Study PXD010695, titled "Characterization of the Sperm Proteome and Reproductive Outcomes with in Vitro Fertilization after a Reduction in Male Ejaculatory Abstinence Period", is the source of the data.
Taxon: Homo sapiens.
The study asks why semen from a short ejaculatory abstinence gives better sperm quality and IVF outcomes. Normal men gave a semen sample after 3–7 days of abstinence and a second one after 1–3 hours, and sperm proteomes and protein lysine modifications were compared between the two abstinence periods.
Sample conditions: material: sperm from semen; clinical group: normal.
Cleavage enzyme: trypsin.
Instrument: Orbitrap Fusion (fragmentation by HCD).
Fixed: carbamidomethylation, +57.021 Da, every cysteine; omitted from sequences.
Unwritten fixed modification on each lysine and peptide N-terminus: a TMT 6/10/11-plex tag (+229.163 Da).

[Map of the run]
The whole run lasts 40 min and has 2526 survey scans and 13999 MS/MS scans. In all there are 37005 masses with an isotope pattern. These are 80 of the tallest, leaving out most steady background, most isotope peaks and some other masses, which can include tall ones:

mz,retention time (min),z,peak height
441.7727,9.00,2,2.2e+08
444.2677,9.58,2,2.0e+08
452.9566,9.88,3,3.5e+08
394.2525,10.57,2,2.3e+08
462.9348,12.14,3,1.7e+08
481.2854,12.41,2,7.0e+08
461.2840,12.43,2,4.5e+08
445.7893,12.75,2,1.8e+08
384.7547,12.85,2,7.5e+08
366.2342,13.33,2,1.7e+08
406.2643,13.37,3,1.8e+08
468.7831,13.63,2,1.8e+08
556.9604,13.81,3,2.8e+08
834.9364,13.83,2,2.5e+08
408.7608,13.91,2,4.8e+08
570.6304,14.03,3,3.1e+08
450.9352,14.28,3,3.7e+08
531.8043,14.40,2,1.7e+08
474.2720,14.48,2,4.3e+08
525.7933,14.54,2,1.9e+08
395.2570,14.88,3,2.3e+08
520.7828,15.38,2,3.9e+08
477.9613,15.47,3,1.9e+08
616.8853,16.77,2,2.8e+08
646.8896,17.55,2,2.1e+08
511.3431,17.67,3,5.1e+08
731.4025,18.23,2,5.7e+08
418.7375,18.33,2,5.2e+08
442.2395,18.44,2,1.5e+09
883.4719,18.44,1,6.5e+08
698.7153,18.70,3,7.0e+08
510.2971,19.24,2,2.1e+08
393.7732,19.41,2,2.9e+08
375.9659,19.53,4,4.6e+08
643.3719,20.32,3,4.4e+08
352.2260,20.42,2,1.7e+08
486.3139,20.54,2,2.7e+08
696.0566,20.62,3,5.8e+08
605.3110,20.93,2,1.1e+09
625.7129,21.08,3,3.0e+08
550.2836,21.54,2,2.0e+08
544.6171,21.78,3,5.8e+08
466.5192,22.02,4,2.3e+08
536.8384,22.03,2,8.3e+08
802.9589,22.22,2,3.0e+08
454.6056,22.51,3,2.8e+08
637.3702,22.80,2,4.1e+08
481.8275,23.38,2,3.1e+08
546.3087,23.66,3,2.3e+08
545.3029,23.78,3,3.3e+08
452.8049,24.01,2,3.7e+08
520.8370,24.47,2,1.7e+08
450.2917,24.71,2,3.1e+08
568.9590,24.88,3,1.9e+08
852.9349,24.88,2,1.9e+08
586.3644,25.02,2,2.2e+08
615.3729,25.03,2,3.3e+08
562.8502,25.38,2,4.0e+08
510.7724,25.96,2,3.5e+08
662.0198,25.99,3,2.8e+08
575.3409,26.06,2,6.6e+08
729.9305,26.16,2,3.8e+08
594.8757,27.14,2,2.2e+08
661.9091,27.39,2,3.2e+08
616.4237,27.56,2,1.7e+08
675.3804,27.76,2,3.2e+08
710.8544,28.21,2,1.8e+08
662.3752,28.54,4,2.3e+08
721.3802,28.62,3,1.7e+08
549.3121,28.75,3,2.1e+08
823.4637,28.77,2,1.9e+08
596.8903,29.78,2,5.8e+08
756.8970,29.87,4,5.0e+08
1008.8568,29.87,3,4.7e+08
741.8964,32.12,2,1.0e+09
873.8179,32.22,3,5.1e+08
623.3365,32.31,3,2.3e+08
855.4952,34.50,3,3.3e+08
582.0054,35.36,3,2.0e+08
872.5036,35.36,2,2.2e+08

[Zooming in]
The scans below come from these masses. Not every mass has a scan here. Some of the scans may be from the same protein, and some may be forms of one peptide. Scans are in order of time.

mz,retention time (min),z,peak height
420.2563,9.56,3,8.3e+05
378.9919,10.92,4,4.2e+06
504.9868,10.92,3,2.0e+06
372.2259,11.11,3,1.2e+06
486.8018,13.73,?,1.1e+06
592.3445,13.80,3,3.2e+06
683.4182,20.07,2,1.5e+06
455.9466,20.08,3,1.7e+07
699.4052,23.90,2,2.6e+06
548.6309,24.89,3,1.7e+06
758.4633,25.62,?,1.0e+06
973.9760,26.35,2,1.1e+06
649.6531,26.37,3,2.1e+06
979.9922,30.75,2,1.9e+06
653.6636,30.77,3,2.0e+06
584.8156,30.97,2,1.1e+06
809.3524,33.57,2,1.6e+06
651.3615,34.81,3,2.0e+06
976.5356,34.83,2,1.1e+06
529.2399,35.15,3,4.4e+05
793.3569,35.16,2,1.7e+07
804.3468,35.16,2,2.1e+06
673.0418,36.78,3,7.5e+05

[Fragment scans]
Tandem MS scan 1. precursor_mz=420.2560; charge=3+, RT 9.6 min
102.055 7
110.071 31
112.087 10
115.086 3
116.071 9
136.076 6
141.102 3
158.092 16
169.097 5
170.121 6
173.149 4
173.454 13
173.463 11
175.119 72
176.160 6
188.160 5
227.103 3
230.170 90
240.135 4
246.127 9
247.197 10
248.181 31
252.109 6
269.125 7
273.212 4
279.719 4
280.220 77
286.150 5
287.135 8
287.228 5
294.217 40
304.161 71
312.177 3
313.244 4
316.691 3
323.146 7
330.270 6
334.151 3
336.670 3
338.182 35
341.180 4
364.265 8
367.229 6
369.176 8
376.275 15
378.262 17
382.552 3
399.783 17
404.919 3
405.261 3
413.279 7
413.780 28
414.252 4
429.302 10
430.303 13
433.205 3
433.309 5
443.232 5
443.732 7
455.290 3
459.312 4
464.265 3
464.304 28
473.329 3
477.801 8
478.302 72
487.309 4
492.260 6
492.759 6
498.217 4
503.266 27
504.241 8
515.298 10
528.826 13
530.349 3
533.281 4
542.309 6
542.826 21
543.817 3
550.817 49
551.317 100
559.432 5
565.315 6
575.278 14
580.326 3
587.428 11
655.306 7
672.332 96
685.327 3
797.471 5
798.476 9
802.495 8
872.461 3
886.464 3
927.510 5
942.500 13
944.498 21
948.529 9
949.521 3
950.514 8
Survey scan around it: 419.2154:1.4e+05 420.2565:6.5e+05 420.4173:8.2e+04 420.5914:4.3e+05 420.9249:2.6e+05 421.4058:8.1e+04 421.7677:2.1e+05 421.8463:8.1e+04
Leading candidate: KPAAEER
Certainty: confident
Next best: none close
Protein: MOB kinase activator 2 (MOB2, Q70IA6)
Identified fragments:
175.119 → y1
304.161 → y2
433.205 → y3
504.241 → y4
575.278 → y5
672.332 → y6
336.670 → y6++
587.428 → b1
294.217 → b1++
378.262 → b3++
413.780 → b4++
478.302 → b5++
542.826 → b6++
158.092 → y1-NH3
286.150 → y2-H2O
287.135 → y2-NH3
655.306 → y6-NH3
559.432 → a1
414.252 → p-H2O+++
240.135 → int. PAA
369.176 → int. PAAE
498.217 → int. PAAEE
102.055 → imm(E)
112.087 → imm(R-NH3)
230.170 → cleaved tag

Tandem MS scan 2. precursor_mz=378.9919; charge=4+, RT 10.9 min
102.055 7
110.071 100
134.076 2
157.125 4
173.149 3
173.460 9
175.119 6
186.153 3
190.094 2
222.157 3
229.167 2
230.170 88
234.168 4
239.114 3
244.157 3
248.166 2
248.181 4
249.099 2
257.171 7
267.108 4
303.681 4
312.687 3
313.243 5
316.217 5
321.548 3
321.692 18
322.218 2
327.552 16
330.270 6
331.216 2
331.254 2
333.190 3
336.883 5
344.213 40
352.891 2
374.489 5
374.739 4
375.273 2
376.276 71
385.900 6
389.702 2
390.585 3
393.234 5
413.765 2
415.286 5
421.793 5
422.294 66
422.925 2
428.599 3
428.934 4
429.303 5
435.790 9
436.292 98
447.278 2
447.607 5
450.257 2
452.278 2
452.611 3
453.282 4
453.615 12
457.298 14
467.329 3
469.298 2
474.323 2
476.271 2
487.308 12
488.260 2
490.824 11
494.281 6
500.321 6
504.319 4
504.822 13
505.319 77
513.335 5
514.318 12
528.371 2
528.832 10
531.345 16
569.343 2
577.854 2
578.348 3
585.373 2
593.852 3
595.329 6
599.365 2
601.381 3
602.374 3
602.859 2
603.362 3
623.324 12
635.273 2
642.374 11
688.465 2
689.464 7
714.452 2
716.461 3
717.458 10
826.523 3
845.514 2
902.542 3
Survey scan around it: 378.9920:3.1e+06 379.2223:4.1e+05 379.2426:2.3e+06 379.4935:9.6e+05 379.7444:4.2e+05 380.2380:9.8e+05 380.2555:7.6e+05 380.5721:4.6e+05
Leading candidate: NLGKHEK
Certainty: confident
Next best: none close
Protein: Creatine kinase B-type (CKB, P12277)
Identified fragments:
376.276 → y1
505.319 → y2
642.374 → y3
321.692 → y3++
500.321 → y4++
528.832 → y5++
352.891 → y5+++
585.373 → y6++
390.585 → y6+++
344.213 → b1
457.298 → b2
514.318 → b3
436.292 → b4++
504.822 → b5++
336.883 → b5+++
569.343 → b6++
487.308 → y2-H2O
244.157 → y2-H2O++
312.687 → y3-H2O++
316.217 → a1
429.303 → a2
374.489 → p-H2O++++
374.739 → p-NH3++++
239.114 → int. HE-CO
249.099 → int. HE-H2O
267.108 → int. HE
415.286 → int. GK
528.371 → int. LGK
102.055 → imm(E)
110.071 → imm(H)
230.170 → cleaved tag

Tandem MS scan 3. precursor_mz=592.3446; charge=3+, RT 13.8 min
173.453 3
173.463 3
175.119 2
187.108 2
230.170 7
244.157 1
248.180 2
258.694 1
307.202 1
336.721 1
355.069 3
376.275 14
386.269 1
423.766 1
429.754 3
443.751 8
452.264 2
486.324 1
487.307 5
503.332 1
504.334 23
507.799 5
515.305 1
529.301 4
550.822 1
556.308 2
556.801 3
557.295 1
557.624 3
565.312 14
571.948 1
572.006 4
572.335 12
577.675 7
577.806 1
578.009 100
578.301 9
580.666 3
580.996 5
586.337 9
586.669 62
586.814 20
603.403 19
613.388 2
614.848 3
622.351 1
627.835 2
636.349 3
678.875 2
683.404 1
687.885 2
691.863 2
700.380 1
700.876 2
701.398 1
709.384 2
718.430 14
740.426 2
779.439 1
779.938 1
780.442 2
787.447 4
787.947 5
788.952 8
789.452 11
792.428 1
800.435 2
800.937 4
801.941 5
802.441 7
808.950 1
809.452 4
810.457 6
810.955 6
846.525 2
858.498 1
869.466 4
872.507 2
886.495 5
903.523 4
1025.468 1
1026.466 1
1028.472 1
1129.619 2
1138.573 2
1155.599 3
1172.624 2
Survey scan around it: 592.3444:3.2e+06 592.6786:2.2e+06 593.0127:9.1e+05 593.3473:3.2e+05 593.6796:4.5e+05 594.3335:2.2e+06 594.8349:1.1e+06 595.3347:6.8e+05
Leading candidate: unknown

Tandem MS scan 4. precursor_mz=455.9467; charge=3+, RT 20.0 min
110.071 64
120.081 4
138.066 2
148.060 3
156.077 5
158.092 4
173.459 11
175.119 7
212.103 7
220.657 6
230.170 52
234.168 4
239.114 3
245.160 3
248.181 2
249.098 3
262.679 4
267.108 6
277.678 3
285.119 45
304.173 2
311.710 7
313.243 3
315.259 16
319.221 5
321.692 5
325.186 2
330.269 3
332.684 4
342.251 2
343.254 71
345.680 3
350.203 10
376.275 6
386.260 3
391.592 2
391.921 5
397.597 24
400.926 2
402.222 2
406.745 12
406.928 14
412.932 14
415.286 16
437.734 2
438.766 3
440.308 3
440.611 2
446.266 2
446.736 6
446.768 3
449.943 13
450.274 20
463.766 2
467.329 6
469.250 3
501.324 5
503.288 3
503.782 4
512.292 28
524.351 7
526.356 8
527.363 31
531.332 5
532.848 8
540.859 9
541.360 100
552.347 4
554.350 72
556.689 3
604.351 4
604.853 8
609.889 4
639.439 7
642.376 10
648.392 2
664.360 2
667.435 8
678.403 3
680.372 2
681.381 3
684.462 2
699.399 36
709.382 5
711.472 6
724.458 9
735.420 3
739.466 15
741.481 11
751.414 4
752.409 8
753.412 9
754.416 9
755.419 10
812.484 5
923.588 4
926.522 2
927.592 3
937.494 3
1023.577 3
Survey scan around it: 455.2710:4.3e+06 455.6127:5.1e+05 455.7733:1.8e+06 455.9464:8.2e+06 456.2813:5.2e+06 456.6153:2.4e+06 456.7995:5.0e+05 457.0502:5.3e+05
Leading candidate: LPNLGKHE
Certainty: confident
Next best: none close
Protein: Creatine kinase B-type (CKB, P12277)
Identified fragments:
148.060 → y1
285.119 → y2
642.376 → y3
321.692 → y3++
699.399 → y4
350.203 → y4++
812.484 → y5
406.745 → y5++
926.522 → y6
463.766 → y6++
1023.577 → y7
512.292 → y7++
343.254 → b1
440.308 → b2
554.350 → b3
667.435 → b4
724.458 → b5
541.360 → b6++
609.889 → b7++
267.108 → y2-H2O
681.381 → y4-H2O
503.288 → y7-H2O++
503.782 → y7-NH3++
532.848 → b6-NH3++
315.259 → a1
526.356 → a3
639.439 → a4
449.943 → p-H2O+++
450.274 → p-NH3+++
212.103 → int. PN
325.186 → int. PNL
415.286 → int. GK
552.347 → int. GKH
739.466 → int. PNLGK
110.071 → imm(H)
230.170 → cleaved tag

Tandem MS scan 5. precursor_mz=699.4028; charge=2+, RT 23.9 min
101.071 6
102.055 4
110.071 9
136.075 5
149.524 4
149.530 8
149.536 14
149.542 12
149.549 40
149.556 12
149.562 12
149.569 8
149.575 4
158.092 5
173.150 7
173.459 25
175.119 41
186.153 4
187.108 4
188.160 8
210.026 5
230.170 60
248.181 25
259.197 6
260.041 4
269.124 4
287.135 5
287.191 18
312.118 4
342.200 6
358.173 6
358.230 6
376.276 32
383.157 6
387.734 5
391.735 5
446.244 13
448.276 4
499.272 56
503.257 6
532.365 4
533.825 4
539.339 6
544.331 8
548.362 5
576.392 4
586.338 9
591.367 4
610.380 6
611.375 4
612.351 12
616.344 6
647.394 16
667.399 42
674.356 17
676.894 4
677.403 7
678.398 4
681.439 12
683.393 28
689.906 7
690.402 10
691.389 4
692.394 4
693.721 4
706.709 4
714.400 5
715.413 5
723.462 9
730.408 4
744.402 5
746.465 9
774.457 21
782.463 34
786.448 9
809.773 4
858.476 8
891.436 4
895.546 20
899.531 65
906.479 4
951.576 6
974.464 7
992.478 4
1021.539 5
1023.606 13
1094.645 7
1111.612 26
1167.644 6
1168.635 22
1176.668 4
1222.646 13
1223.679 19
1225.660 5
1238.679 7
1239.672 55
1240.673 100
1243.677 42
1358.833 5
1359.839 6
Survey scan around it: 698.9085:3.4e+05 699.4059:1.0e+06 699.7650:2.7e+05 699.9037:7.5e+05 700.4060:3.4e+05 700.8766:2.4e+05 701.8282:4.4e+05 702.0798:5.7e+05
Leading candidate: GPDLAVLQAER
Certainty: confident
Next best: none close
Protein: Epidermal growth factor receptor kinase substrate 8-like protein 1 (EPS8L1, Q8TE68)
Identified fragments:
175.119 → y1
503.257 → y4
616.344 → y5
715.413 → y6
786.448 → y7
899.531 → y8
1111.612 → y10
287.191 → b1
499.272 → b3
612.351 → b4
683.393 → b5
782.463 → b6
895.546 → b7
1023.606 → b8
1094.645 → b9
1223.679 → b10
158.092 → y1-NH3
287.135 → y2-NH3
358.173 → y3-NH3
259.197 → a1
690.402 → p-H2O++
101.071 → imm(Q)
102.055 → imm(E)
230.170 → cleaved tag

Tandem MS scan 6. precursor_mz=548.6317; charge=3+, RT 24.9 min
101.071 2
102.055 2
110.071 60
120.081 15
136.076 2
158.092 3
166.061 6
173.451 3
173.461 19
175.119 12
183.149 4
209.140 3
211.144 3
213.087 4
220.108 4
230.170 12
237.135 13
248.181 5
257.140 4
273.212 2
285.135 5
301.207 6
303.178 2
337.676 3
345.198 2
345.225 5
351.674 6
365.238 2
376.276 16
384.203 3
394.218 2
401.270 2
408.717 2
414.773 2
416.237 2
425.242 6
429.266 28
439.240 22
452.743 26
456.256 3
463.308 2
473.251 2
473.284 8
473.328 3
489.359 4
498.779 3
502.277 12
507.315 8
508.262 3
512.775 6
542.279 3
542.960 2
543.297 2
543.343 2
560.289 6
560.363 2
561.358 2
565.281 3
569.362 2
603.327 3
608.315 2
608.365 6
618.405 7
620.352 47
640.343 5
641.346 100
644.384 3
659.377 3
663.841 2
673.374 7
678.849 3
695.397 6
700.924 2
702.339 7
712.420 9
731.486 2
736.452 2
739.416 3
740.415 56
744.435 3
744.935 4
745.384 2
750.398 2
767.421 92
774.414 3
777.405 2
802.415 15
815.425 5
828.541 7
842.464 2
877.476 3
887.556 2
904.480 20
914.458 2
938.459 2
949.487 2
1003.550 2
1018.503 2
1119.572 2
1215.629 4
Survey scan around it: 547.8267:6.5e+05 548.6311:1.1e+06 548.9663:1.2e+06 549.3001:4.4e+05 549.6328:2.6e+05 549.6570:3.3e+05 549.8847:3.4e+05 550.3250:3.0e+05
Leading candidate: AQPDVHFFQGLR
Certainty: confident
Next best: none close
Protein: Epidermal growth factor receptor kinase substrate 8-like protein 1 (EPS8L1, Q8TE68)
Identified fragments:
175.119 → y1
345.225 → y3
473.284 → y4
620.352 → y5
767.421 → y6
904.480 → y7
452.743 → y7++
1003.550 → y8
502.277 → y8++
1215.629 → y10
608.315 → y10++
301.207 → b1
429.266 → b2
641.346 → b4
740.415 → b5
877.476 → b6
439.240 → b6++
512.775 → b7++
678.849 → b10++
158.092 → y1-NH3
456.256 → y4-NH3
603.327 → y5-NH3
750.398 → y6-NH3
273.212 → a1
401.270 → a2
712.420 → a5
542.960 → p-NH3+++
209.140 → int. VH-CO
213.087 → int. PD
237.135 → int. VH
257.140 → int. HF-CO
285.135 → int. HF
384.203 → int. VHF
101.071 → imm(Q)
110.071 → imm(H)
120.081 → imm(F)
230.170 → cleaved tag
543.297 → p-NH3+++ iso1

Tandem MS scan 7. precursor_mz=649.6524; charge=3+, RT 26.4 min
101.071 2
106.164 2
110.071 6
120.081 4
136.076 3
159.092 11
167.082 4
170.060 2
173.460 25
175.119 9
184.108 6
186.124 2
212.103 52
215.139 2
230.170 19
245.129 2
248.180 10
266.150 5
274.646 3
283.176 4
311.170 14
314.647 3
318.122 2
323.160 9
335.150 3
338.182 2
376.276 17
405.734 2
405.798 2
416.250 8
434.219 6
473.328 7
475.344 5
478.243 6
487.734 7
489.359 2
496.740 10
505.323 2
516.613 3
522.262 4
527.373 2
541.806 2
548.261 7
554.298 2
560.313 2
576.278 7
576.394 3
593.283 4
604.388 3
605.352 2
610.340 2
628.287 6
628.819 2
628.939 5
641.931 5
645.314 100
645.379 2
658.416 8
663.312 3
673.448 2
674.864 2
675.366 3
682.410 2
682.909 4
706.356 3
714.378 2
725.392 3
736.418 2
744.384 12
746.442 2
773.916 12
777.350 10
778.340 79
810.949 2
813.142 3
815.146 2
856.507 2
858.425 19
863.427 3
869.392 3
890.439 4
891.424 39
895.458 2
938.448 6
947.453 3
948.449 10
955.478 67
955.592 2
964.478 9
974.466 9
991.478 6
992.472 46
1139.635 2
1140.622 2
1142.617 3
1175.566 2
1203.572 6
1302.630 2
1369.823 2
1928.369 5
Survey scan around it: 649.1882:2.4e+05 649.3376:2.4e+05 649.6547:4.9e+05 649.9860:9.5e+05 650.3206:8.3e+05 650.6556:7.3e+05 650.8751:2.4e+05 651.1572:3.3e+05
Leading candidate: WCSN[Deamidated]LTPNVPNVCR
Certainty: confident
Next best: none close
Protein: Sperm acrosome membrane-associated protein 3 (SPACA3, Q8IXA5)
Identified fragments:
175.119 → y1
335.150 → y2
434.219 → y3
548.261 → y4
645.314 → y5
323.160 → y5++
744.384 → y6
858.425 → y7
955.478 → y8
478.243 → y8++
416.250 → b1
576.278 → b2
663.312 → b3
778.340 → b4
891.424 → b5
992.472 → b6
1203.572 → b8
1302.630 → b9
318.122 → y2-NH3
628.287 → y5-NH3
314.647 → y5-NH3++
938.448 → y8-NH3
974.466 → b6-H2O
863.427 → a5
964.478 → a6
1175.566 → a8
184.108 → int. PN-CO
212.103 → int. PN
215.139 → int. LT
311.170 → int. PNV
159.092 → imm(W)
230.170 → cleaved tag

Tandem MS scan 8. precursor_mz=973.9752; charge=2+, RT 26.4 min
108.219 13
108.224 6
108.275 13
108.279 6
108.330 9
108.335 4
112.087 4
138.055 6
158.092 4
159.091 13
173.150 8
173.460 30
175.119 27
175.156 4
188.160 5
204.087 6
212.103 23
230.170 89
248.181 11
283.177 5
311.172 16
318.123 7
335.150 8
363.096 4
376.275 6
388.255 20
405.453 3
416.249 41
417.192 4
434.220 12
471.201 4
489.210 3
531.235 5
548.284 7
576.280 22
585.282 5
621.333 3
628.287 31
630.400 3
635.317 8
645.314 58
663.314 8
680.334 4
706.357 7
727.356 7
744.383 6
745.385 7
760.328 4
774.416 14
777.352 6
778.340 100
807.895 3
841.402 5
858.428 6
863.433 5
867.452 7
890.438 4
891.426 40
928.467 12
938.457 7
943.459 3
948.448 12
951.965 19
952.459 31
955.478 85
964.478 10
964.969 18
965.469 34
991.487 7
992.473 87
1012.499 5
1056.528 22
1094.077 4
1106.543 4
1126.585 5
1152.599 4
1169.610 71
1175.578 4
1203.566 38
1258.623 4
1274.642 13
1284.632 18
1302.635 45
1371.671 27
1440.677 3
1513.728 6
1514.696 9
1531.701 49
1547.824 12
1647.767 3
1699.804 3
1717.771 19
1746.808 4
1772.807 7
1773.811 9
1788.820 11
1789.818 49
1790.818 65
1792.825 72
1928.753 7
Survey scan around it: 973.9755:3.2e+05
Same neutral mass as scan 7, at another charge and at about the same time. Shared peaks include that scan's b9, y1, y2, y3, y5, y6, y7 and y8.
Leading candidate: WCSN[Deamidated]LTPNVPNVCR
Certainty: confident
Next best: none close
Protein: Sperm acrosome membrane-associated protein 3 (SPACA3, Q8IXA5)
Identified fragments:
175.119 → y1
335.150 → y2
434.220 → y3
645.314 → y5
744.383 → y6
858.428 → y7
955.478 → y8
1056.528 → y9
1169.610 → y10
1284.632 → y11
1371.671 → y12
1531.701 → y13
416.249 → b1
576.280 → b2
663.314 → b3
778.340 → b4
891.426 → b5
992.473 → b6
1203.566 → b8
1302.635 → b9
1513.728 → b11
158.092 → y1-NH3
318.123 → y2-NH3
417.192 → y3-NH3
531.235 → y4-NH3
628.287 → y5-NH3
727.356 → y6-NH3
841.402 → y7-NH3
938.457 → y8-NH3
760.328 → b4-H2O
388.255 → a1
548.284 → a2
635.317 → a3
863.433 → a5
964.478 → a6
1175.578 → a8
1274.642 → a9
964.969 → p-H2O++
965.469 → p-NH3++
212.103 → int. PN
311.172 → int. PNV
363.096 → int. CSN[Deamidated]
471.201 → int. PNVC
621.333 → int. PNVPNV
112.087 → imm(R-NH3)
159.091 → imm(W)
230.170 → cleaved tag

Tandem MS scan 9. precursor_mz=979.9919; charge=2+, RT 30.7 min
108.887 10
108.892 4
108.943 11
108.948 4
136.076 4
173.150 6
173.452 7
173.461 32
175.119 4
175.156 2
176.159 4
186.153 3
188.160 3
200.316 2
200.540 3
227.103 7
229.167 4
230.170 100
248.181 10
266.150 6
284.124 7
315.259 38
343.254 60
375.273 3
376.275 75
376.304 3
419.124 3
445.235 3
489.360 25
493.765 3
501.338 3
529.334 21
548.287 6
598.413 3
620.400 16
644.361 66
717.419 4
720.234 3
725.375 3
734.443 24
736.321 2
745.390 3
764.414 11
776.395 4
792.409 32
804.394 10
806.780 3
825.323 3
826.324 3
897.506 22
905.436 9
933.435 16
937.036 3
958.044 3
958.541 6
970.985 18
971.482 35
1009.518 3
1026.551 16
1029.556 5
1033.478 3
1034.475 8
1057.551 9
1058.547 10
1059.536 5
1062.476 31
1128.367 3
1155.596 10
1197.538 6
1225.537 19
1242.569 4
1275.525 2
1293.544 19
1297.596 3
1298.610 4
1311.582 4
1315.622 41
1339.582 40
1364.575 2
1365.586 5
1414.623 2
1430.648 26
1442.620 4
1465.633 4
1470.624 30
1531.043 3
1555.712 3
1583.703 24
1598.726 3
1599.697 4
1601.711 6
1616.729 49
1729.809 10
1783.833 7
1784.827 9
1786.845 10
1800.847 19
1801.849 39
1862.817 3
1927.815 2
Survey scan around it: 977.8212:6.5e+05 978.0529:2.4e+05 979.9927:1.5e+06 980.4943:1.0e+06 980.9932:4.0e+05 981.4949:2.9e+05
Leading candidate: IWDCEEYNMIK
Certainty: confident
Next best: none close
Protein: Dynein regulatory complex protein 1 (DRC1, Q96MC2)
Identified fragments:
376.275 → y1
489.360 → y2
620.400 → y3
734.443 → y4
897.506 → y5
1026.551 → y6
1155.596 → y7
1315.622 → y8
1430.648 → y9
1616.729 → y10
343.254 → b1
529.334 → b2
644.361 → b3
804.394 → b4
933.435 → b5
1062.476 → b6
1225.537 → b7
1339.582 → b8
1470.624 → b9
1583.703 → b10
717.419 → y4-NH3
1009.518 → y6-NH3
1598.726 → y10-H2O
1599.697 → y10-NH3
315.259 → a1
501.338 → a2
776.395 → a4
905.436 → a5
1034.475 → a6
1197.538 → a7
1311.582 → a8
1442.620 → a9
1555.712 → a10
970.985 → p-H2O++
971.482 → p-NH3++
419.124 → int. CEE
136.076 → imm(Y)
230.170 → cleaved tag

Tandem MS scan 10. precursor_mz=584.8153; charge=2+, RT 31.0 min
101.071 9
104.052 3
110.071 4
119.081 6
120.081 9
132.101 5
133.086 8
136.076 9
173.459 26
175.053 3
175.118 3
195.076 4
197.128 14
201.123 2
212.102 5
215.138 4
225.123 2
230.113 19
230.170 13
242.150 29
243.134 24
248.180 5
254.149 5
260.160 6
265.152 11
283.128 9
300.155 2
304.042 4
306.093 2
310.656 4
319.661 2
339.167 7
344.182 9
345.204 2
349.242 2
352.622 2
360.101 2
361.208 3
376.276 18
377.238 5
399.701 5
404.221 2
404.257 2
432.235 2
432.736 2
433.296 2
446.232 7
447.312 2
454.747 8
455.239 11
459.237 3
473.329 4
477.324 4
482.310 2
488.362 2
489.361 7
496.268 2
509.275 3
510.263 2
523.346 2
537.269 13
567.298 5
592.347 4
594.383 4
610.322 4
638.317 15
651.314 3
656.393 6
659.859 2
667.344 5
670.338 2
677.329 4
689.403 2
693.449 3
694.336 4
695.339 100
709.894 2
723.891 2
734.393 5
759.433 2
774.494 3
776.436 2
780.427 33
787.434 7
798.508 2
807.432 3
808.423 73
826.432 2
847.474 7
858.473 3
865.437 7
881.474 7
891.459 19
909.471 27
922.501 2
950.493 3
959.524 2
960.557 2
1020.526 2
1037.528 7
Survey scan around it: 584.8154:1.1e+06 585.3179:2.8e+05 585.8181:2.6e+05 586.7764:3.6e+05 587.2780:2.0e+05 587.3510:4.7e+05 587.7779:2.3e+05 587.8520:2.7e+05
Leading candidate: FCTGLTQI
Certainty: confident
Next best: none close
Protein: Creatine kinase B-type (CKB, P12277)
Identified fragments:
132.101 → y1
260.160 → y2
361.208 → y3
377.238 → b1
537.269 → b2
638.317 → b3
695.339 → b4
808.423 → b5
909.471 → b6
1037.528 → b7
242.150 → y2-H2O
243.134 → y2-NH3
344.182 → y3-NH3
677.329 → b4-H2O
891.459 → b6-H2O
349.242 → a1
509.275 → a2
610.322 → a3
667.344 → a4
780.427 → a5
881.474 → a6
197.128 → int. LT-H2O
212.102 → int. TQ-H2O
215.138 → int. LT
230.113 → int. TQ
101.071 → imm(Q)
120.081 → imm(F)
230.170 → cleaved tag

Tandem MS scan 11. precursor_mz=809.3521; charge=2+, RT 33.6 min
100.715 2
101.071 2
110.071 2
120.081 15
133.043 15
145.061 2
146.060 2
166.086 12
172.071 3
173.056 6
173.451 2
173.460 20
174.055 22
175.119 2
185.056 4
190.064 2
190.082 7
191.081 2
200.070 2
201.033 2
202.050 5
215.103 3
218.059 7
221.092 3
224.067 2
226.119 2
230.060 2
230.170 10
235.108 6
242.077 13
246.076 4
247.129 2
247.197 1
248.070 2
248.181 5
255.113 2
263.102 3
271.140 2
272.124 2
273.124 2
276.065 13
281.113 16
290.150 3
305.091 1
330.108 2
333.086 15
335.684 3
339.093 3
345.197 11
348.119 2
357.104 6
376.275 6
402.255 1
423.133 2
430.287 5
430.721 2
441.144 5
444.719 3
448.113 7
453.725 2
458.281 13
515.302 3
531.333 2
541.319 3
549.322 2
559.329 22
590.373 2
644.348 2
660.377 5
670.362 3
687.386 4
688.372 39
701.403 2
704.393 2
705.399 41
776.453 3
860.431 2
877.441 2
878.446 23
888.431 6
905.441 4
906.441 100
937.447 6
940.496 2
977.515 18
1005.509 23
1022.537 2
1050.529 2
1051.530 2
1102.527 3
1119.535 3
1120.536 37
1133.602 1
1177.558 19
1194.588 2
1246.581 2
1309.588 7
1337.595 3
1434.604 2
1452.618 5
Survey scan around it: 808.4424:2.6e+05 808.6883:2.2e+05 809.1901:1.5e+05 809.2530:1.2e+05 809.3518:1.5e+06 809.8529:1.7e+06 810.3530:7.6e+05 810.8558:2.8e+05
Leading candidate: DLTEW[Dioxidation]VDGCDF
Certainty: fairly confident
Next best: none close
Protein: Sperm acrosome membrane-associated protein 3 (SPACA3, Q8IXA5)
Identified fragments:
166.086 → y1
281.113 → y2
441.144 → y3
345.197 → b1
458.281 → b2
559.329 → b3
688.372 → b4
906.441 → b5
1005.509 → b6
1120.536 → b7
1177.558 → b8
1337.595 → b9
1452.618 → b10
263.102 → y2-H2O
423.133 → y3-H2O
541.319 → b3-H2O
670.362 → b4-H2O
888.431 → b5-H2O
1102.527 → b7-H2O
1434.604 → b10-H2O
430.287 → a2
531.333 → a3
660.377 → a4
878.446 → a5
977.515 → a6
1309.588 → a9
145.061 → int. DG-CO
173.056 → int. DG
190.064 → int. GC-CO
215.103 → int. VD
218.059 → int. GC
248.070 → int. CD-CO
272.124 → int. VDG
276.065 → int. CD
330.108 → int. EW[Dioxidation]-H2O
333.086 → int. DGC
348.119 → int. EW[Dioxidation]
448.113 → int. DGCD
120.081 → imm(F)
133.043 → imm(C(cam))
230.170 → cleaved tag

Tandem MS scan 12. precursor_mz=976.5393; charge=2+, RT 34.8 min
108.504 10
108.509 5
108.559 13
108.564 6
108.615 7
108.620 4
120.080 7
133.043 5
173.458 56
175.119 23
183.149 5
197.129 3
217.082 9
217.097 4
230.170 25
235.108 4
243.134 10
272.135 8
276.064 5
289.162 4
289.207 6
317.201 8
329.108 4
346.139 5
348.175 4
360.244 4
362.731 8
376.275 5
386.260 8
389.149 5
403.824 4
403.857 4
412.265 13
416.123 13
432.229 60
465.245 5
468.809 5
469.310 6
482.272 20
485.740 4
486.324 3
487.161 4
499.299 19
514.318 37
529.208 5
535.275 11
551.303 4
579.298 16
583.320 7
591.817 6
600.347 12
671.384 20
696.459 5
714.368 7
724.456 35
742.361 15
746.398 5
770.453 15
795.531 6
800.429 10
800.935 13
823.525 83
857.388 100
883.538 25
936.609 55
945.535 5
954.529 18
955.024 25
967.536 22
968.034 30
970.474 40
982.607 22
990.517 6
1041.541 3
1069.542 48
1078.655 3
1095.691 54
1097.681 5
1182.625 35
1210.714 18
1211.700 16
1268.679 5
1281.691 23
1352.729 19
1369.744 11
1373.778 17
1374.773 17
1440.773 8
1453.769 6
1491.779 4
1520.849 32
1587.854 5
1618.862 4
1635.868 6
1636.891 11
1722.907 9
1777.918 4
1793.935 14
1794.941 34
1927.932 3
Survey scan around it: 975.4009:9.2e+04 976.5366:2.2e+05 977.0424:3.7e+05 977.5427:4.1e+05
Leading candidate: SDFYDIVLVATPLNR
Certainty: confident
Next best: none close
Protein: Prenylcysteine oxidase 1 (PCYOX1, Q9UHG3)
Identified fragments:
175.119 → y1
289.162 → y2
499.299 → y4
600.347 → y5
671.384 → y6
770.453 → y7
883.538 → y8
982.607 → y9
1095.691 → y10
1210.714 → y11
1373.778 → y12
1520.849 → y13
1635.868 → y14
317.201 → b1
432.229 → b2
579.298 → b3
742.361 → b4
857.388 → b5
970.474 → b6
1069.542 → b7
1182.625 → b8
1281.691 → b9
1352.729 → b10
1453.769 → b11
272.135 → y2-NH3
482.272 → y4-NH3
583.320 → y5-NH3
1078.655 → y10-NH3
1618.862 → y14-NH3
289.207 → a1
551.303 → a3
714.368 → a4
1041.541 → a7
967.536 → p-H2O++
968.034 → p-NH3++
120.080 → imm(F)
230.170 → cleaved tag
1374.773 → y12 iso1

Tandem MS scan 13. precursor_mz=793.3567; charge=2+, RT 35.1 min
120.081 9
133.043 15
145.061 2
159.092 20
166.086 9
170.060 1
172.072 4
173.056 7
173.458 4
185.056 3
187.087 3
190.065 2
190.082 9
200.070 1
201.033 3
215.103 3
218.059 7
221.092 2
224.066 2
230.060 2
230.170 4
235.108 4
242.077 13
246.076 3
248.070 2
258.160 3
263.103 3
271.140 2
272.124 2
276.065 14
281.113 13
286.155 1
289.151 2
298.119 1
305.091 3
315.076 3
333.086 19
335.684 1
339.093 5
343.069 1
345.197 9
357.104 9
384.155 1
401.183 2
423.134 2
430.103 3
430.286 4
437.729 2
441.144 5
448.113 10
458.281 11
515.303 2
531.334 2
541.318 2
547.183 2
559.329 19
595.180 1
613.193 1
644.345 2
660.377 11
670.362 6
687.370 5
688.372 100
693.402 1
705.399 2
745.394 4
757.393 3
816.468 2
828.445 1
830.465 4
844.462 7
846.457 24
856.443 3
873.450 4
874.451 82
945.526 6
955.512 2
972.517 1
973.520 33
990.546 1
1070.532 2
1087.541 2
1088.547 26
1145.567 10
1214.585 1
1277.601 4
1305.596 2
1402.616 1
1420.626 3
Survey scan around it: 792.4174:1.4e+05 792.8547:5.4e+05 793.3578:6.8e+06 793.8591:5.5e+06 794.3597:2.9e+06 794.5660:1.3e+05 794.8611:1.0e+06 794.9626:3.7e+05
Relative to scan 11, this peptide measures about 31.99 Da lighter. The peaks in common include scan 11's b1, b2, b3, b4, y1, y2 and y3. Shifted by that mass: that scan's b5 to 874.451, b6 to 973.520, b7 to 1088.547, b8 to 1145.567, b9 to 1305.596.
Leading candidate: DLTEWVDGCDF
Certainty: confident
Next best: none close
Protein: Sperm acrosome membrane-associated protein 3 (SPACA3, Q8IXA5)
Identified fragments:
166.086 → y1
281.113 → y2
441.144 → y3
613.193 → y5
345.197 → b1
458.281 → b2
559.329 → b3
688.372 → b4
874.451 → b5
973.520 → b6
1088.547 → b7
1145.567 → b8
1305.596 → b9
1420.626 → b10
263.103 → y2-H2O
423.134 → y3-H2O
595.180 → y5-H2O
541.318 → b3-H2O
670.362 → b4-H2O
856.443 → b5-H2O
955.512 → b6-H2O
1070.532 → b7-H2O
1402.616 → b10-H2O
430.286 → a2
531.334 → a3
660.377 → a4
846.457 → a5
945.526 → a6
1277.601 → a9
145.061 → int. DG-CO
173.056 → int. DG
190.065 → int. GC-CO
215.103 → int. VD
218.059 → int. GC
248.070 → int. CD-CO
258.160 → int. WV-CO
272.124 → int. VDG
276.065 → int. CD
286.155 → int. WV
333.086 → int. DGC
401.183 → int. WVD
448.113 → int. DGCD
120.081 → imm(F)
133.043 → imm(C(cam))
159.092 → imm(W)
230.170 → cleaved tag

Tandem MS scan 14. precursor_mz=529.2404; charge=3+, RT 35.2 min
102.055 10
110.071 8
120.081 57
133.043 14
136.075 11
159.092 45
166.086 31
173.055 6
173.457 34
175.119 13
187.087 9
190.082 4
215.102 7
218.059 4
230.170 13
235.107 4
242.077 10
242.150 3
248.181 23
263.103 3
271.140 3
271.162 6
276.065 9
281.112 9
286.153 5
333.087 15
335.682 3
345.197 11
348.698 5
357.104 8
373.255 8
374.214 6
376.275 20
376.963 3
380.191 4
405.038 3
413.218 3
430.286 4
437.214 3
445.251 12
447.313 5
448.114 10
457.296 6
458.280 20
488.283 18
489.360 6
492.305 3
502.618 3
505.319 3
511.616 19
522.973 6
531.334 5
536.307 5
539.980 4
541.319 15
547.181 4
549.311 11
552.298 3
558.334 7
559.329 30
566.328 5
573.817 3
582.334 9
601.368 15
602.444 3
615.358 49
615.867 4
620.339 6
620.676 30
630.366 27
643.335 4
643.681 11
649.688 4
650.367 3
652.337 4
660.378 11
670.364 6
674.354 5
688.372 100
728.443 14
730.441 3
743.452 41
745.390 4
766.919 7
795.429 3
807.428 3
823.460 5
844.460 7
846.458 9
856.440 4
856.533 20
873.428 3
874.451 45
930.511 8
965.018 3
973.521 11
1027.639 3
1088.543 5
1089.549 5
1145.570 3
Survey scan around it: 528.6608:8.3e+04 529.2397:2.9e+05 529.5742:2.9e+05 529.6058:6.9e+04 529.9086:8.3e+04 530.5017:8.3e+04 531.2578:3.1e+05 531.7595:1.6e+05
The same neutral mass as scan 13, at another charge and at about the same time. The peaks in common include that scan's b3, b4, b5, b6, b7, b8, y1 and y2.
Leading candidate: DLTEWVDGCDF
Certainty: confident
Next best: none close
Protein: Sperm acrosome membrane-associated protein 3 (SPACA3, Q8IXA5)
Identified fragments:
166.086 → y1
281.112 → y2
345.197 → b1
458.280 → b2
559.329 → b3
688.372 → b4
874.451 → b5
973.521 → b6
1088.543 → b7
1145.570 → b8
263.103 → y2-H2O
541.319 → b3-H2O
670.364 → b4-H2O
856.440 → b5-H2O
430.286 → a2
531.334 → a3
660.378 → a4
846.458 → a5
333.087 → int. DGC
448.114 → int. DGCD
102.055 → imm(E)
120.081 → imm(F)
133.043 → imm(C(cam))
159.092 → imm(W)
230.170 → cleaved tag
1089.549 → b7 iso1

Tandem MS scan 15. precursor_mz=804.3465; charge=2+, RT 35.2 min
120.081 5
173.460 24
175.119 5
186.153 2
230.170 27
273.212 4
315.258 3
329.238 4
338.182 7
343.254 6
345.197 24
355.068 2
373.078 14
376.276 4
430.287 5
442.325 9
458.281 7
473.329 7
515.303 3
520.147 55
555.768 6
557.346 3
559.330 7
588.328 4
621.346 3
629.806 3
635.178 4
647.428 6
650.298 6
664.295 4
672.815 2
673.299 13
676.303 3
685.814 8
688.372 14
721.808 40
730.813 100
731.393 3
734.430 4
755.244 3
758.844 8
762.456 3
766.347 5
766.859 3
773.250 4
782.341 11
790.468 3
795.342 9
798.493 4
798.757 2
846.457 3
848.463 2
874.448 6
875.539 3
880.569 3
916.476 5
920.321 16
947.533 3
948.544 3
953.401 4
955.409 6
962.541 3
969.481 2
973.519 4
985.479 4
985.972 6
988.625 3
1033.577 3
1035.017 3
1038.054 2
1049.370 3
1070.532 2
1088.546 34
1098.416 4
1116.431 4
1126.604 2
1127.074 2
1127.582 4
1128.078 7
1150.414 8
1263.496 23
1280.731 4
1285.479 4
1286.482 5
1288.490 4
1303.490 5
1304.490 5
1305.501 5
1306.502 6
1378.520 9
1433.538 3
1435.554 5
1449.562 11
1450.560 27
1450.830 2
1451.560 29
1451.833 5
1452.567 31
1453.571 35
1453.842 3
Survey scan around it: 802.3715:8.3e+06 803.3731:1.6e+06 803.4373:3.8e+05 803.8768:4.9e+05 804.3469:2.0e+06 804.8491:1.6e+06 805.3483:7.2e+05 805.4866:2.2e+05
Relative to scan 14, the neutral mass is about 21.98 Da heavier. Recurring here: scan 14's b1, b2, b3, b4, b5, b6 and b7.
Leading candidate: DLTEWVDGCDF + a sodium ion in place of a proton (+21.982 Da) (site open)
Certainty: fairly confident
Next best: none close
Protein: Sperm acrosome membrane-associated protein 3 (SPACA3, Q8IXA5)
Identified fragments:
520.147 → y4
635.178 → y5
920.321 → y7
1049.370 → y8
1150.414 → y9
1263.496 → y10
345.197 → b1
458.281 → b2
559.330 → b3
688.372 → b4
874.448 → b5
973.519 → b6
1088.546 → b7
1070.532 → b7-H2O
430.287 → a2
846.457 → a5
795.342 → p-H2O++
355.068 → int. GCD[Cation:Na]
120.081 → imm(F)
230.170 → cleaved tag

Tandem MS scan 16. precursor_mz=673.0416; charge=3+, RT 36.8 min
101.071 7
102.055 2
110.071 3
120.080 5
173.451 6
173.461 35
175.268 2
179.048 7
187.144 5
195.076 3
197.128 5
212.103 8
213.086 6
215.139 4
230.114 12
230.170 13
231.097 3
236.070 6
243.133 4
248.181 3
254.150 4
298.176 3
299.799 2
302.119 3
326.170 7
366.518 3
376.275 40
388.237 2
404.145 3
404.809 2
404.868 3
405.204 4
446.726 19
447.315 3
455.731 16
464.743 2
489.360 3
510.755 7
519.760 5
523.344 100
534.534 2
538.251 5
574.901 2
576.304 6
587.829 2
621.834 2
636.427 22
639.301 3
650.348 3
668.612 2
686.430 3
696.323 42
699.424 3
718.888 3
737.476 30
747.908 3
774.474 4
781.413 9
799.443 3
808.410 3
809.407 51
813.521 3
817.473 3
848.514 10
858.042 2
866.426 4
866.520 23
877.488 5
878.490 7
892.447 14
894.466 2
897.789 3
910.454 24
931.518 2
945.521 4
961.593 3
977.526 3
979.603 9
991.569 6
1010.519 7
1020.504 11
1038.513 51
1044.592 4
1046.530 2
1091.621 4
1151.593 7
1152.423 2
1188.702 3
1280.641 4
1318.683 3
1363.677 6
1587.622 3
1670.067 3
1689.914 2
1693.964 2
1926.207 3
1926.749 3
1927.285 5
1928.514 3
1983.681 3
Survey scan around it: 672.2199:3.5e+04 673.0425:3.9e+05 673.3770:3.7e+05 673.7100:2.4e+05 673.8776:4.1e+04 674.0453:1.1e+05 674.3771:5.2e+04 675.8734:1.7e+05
Leading candidate: unassigned

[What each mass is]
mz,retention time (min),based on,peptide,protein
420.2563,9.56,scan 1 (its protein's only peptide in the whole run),KPAAEER,MOB2 (rests on one peptide)
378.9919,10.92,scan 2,NLGKHEK,CKB
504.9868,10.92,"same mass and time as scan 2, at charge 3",NLGKHEK,CKB
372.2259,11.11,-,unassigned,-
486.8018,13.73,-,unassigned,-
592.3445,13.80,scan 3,unassigned,-
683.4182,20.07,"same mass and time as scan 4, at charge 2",LPNLGKHE,CKB
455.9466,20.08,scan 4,LPNLGKHE,CKB
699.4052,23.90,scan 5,GPDLAVLQAER,EPS8L1
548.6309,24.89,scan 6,AQPDVHFFQGLR,EPS8L1
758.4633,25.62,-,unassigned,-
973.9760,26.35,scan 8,WCSN[Deamidated]LTPNVPNVCR,SPACA3
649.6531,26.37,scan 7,WCSN[Deamidated]LTPNVPNVCR,SPACA3
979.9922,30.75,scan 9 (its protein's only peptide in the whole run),IWDCEEYNMIK,DRC1 (rests on one peptide)
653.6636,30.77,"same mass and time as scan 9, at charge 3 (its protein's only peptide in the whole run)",IWDCEEYNMIK,DRC1 (rests on one peptide)
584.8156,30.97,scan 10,FCTGLTQI,CKB
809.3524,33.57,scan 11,DLTEW[Dioxidation]VDGCDF,SPACA3
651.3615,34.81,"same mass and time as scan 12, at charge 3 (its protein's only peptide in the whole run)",SDFYDIVLVATPLNR,PCYOX1 (rests on one peptide)
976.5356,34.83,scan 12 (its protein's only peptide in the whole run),SDFYDIVLVATPLNR,PCYOX1 (rests on one peptide)
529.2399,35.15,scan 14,DLTEWVDGCDF,SPACA3
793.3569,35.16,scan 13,DLTEWVDGCDF,SPACA3
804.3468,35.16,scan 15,DLTEWVDGCDF + a sodium ion in place of a proton (+21.982 Da) (site open),SPACA3
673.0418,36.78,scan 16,unassigned,-

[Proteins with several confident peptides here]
- Scans 2, 4 and 10: 3 peptides of Creatine kinase B-type (CKB, P12277). These scans cover residues 253-260 and 299-307 of its 381 residues.
- Scans 5 and 6: 2 peptides of Epidermal growth factor receptor kinase substrate 8-like protein 1 (EPS8L1, Q8TE68). These scans cover residues 130-141 and 246-256 of its 723 residues.
- Scans 7, 8, 11, 13, 14 and 15: 2 peptides of Sperm acrosome membrane-associated protein 3 (SPACA3, Q8IXA5). These scans cover residues 150-163 and 205-215 of its 215 residues.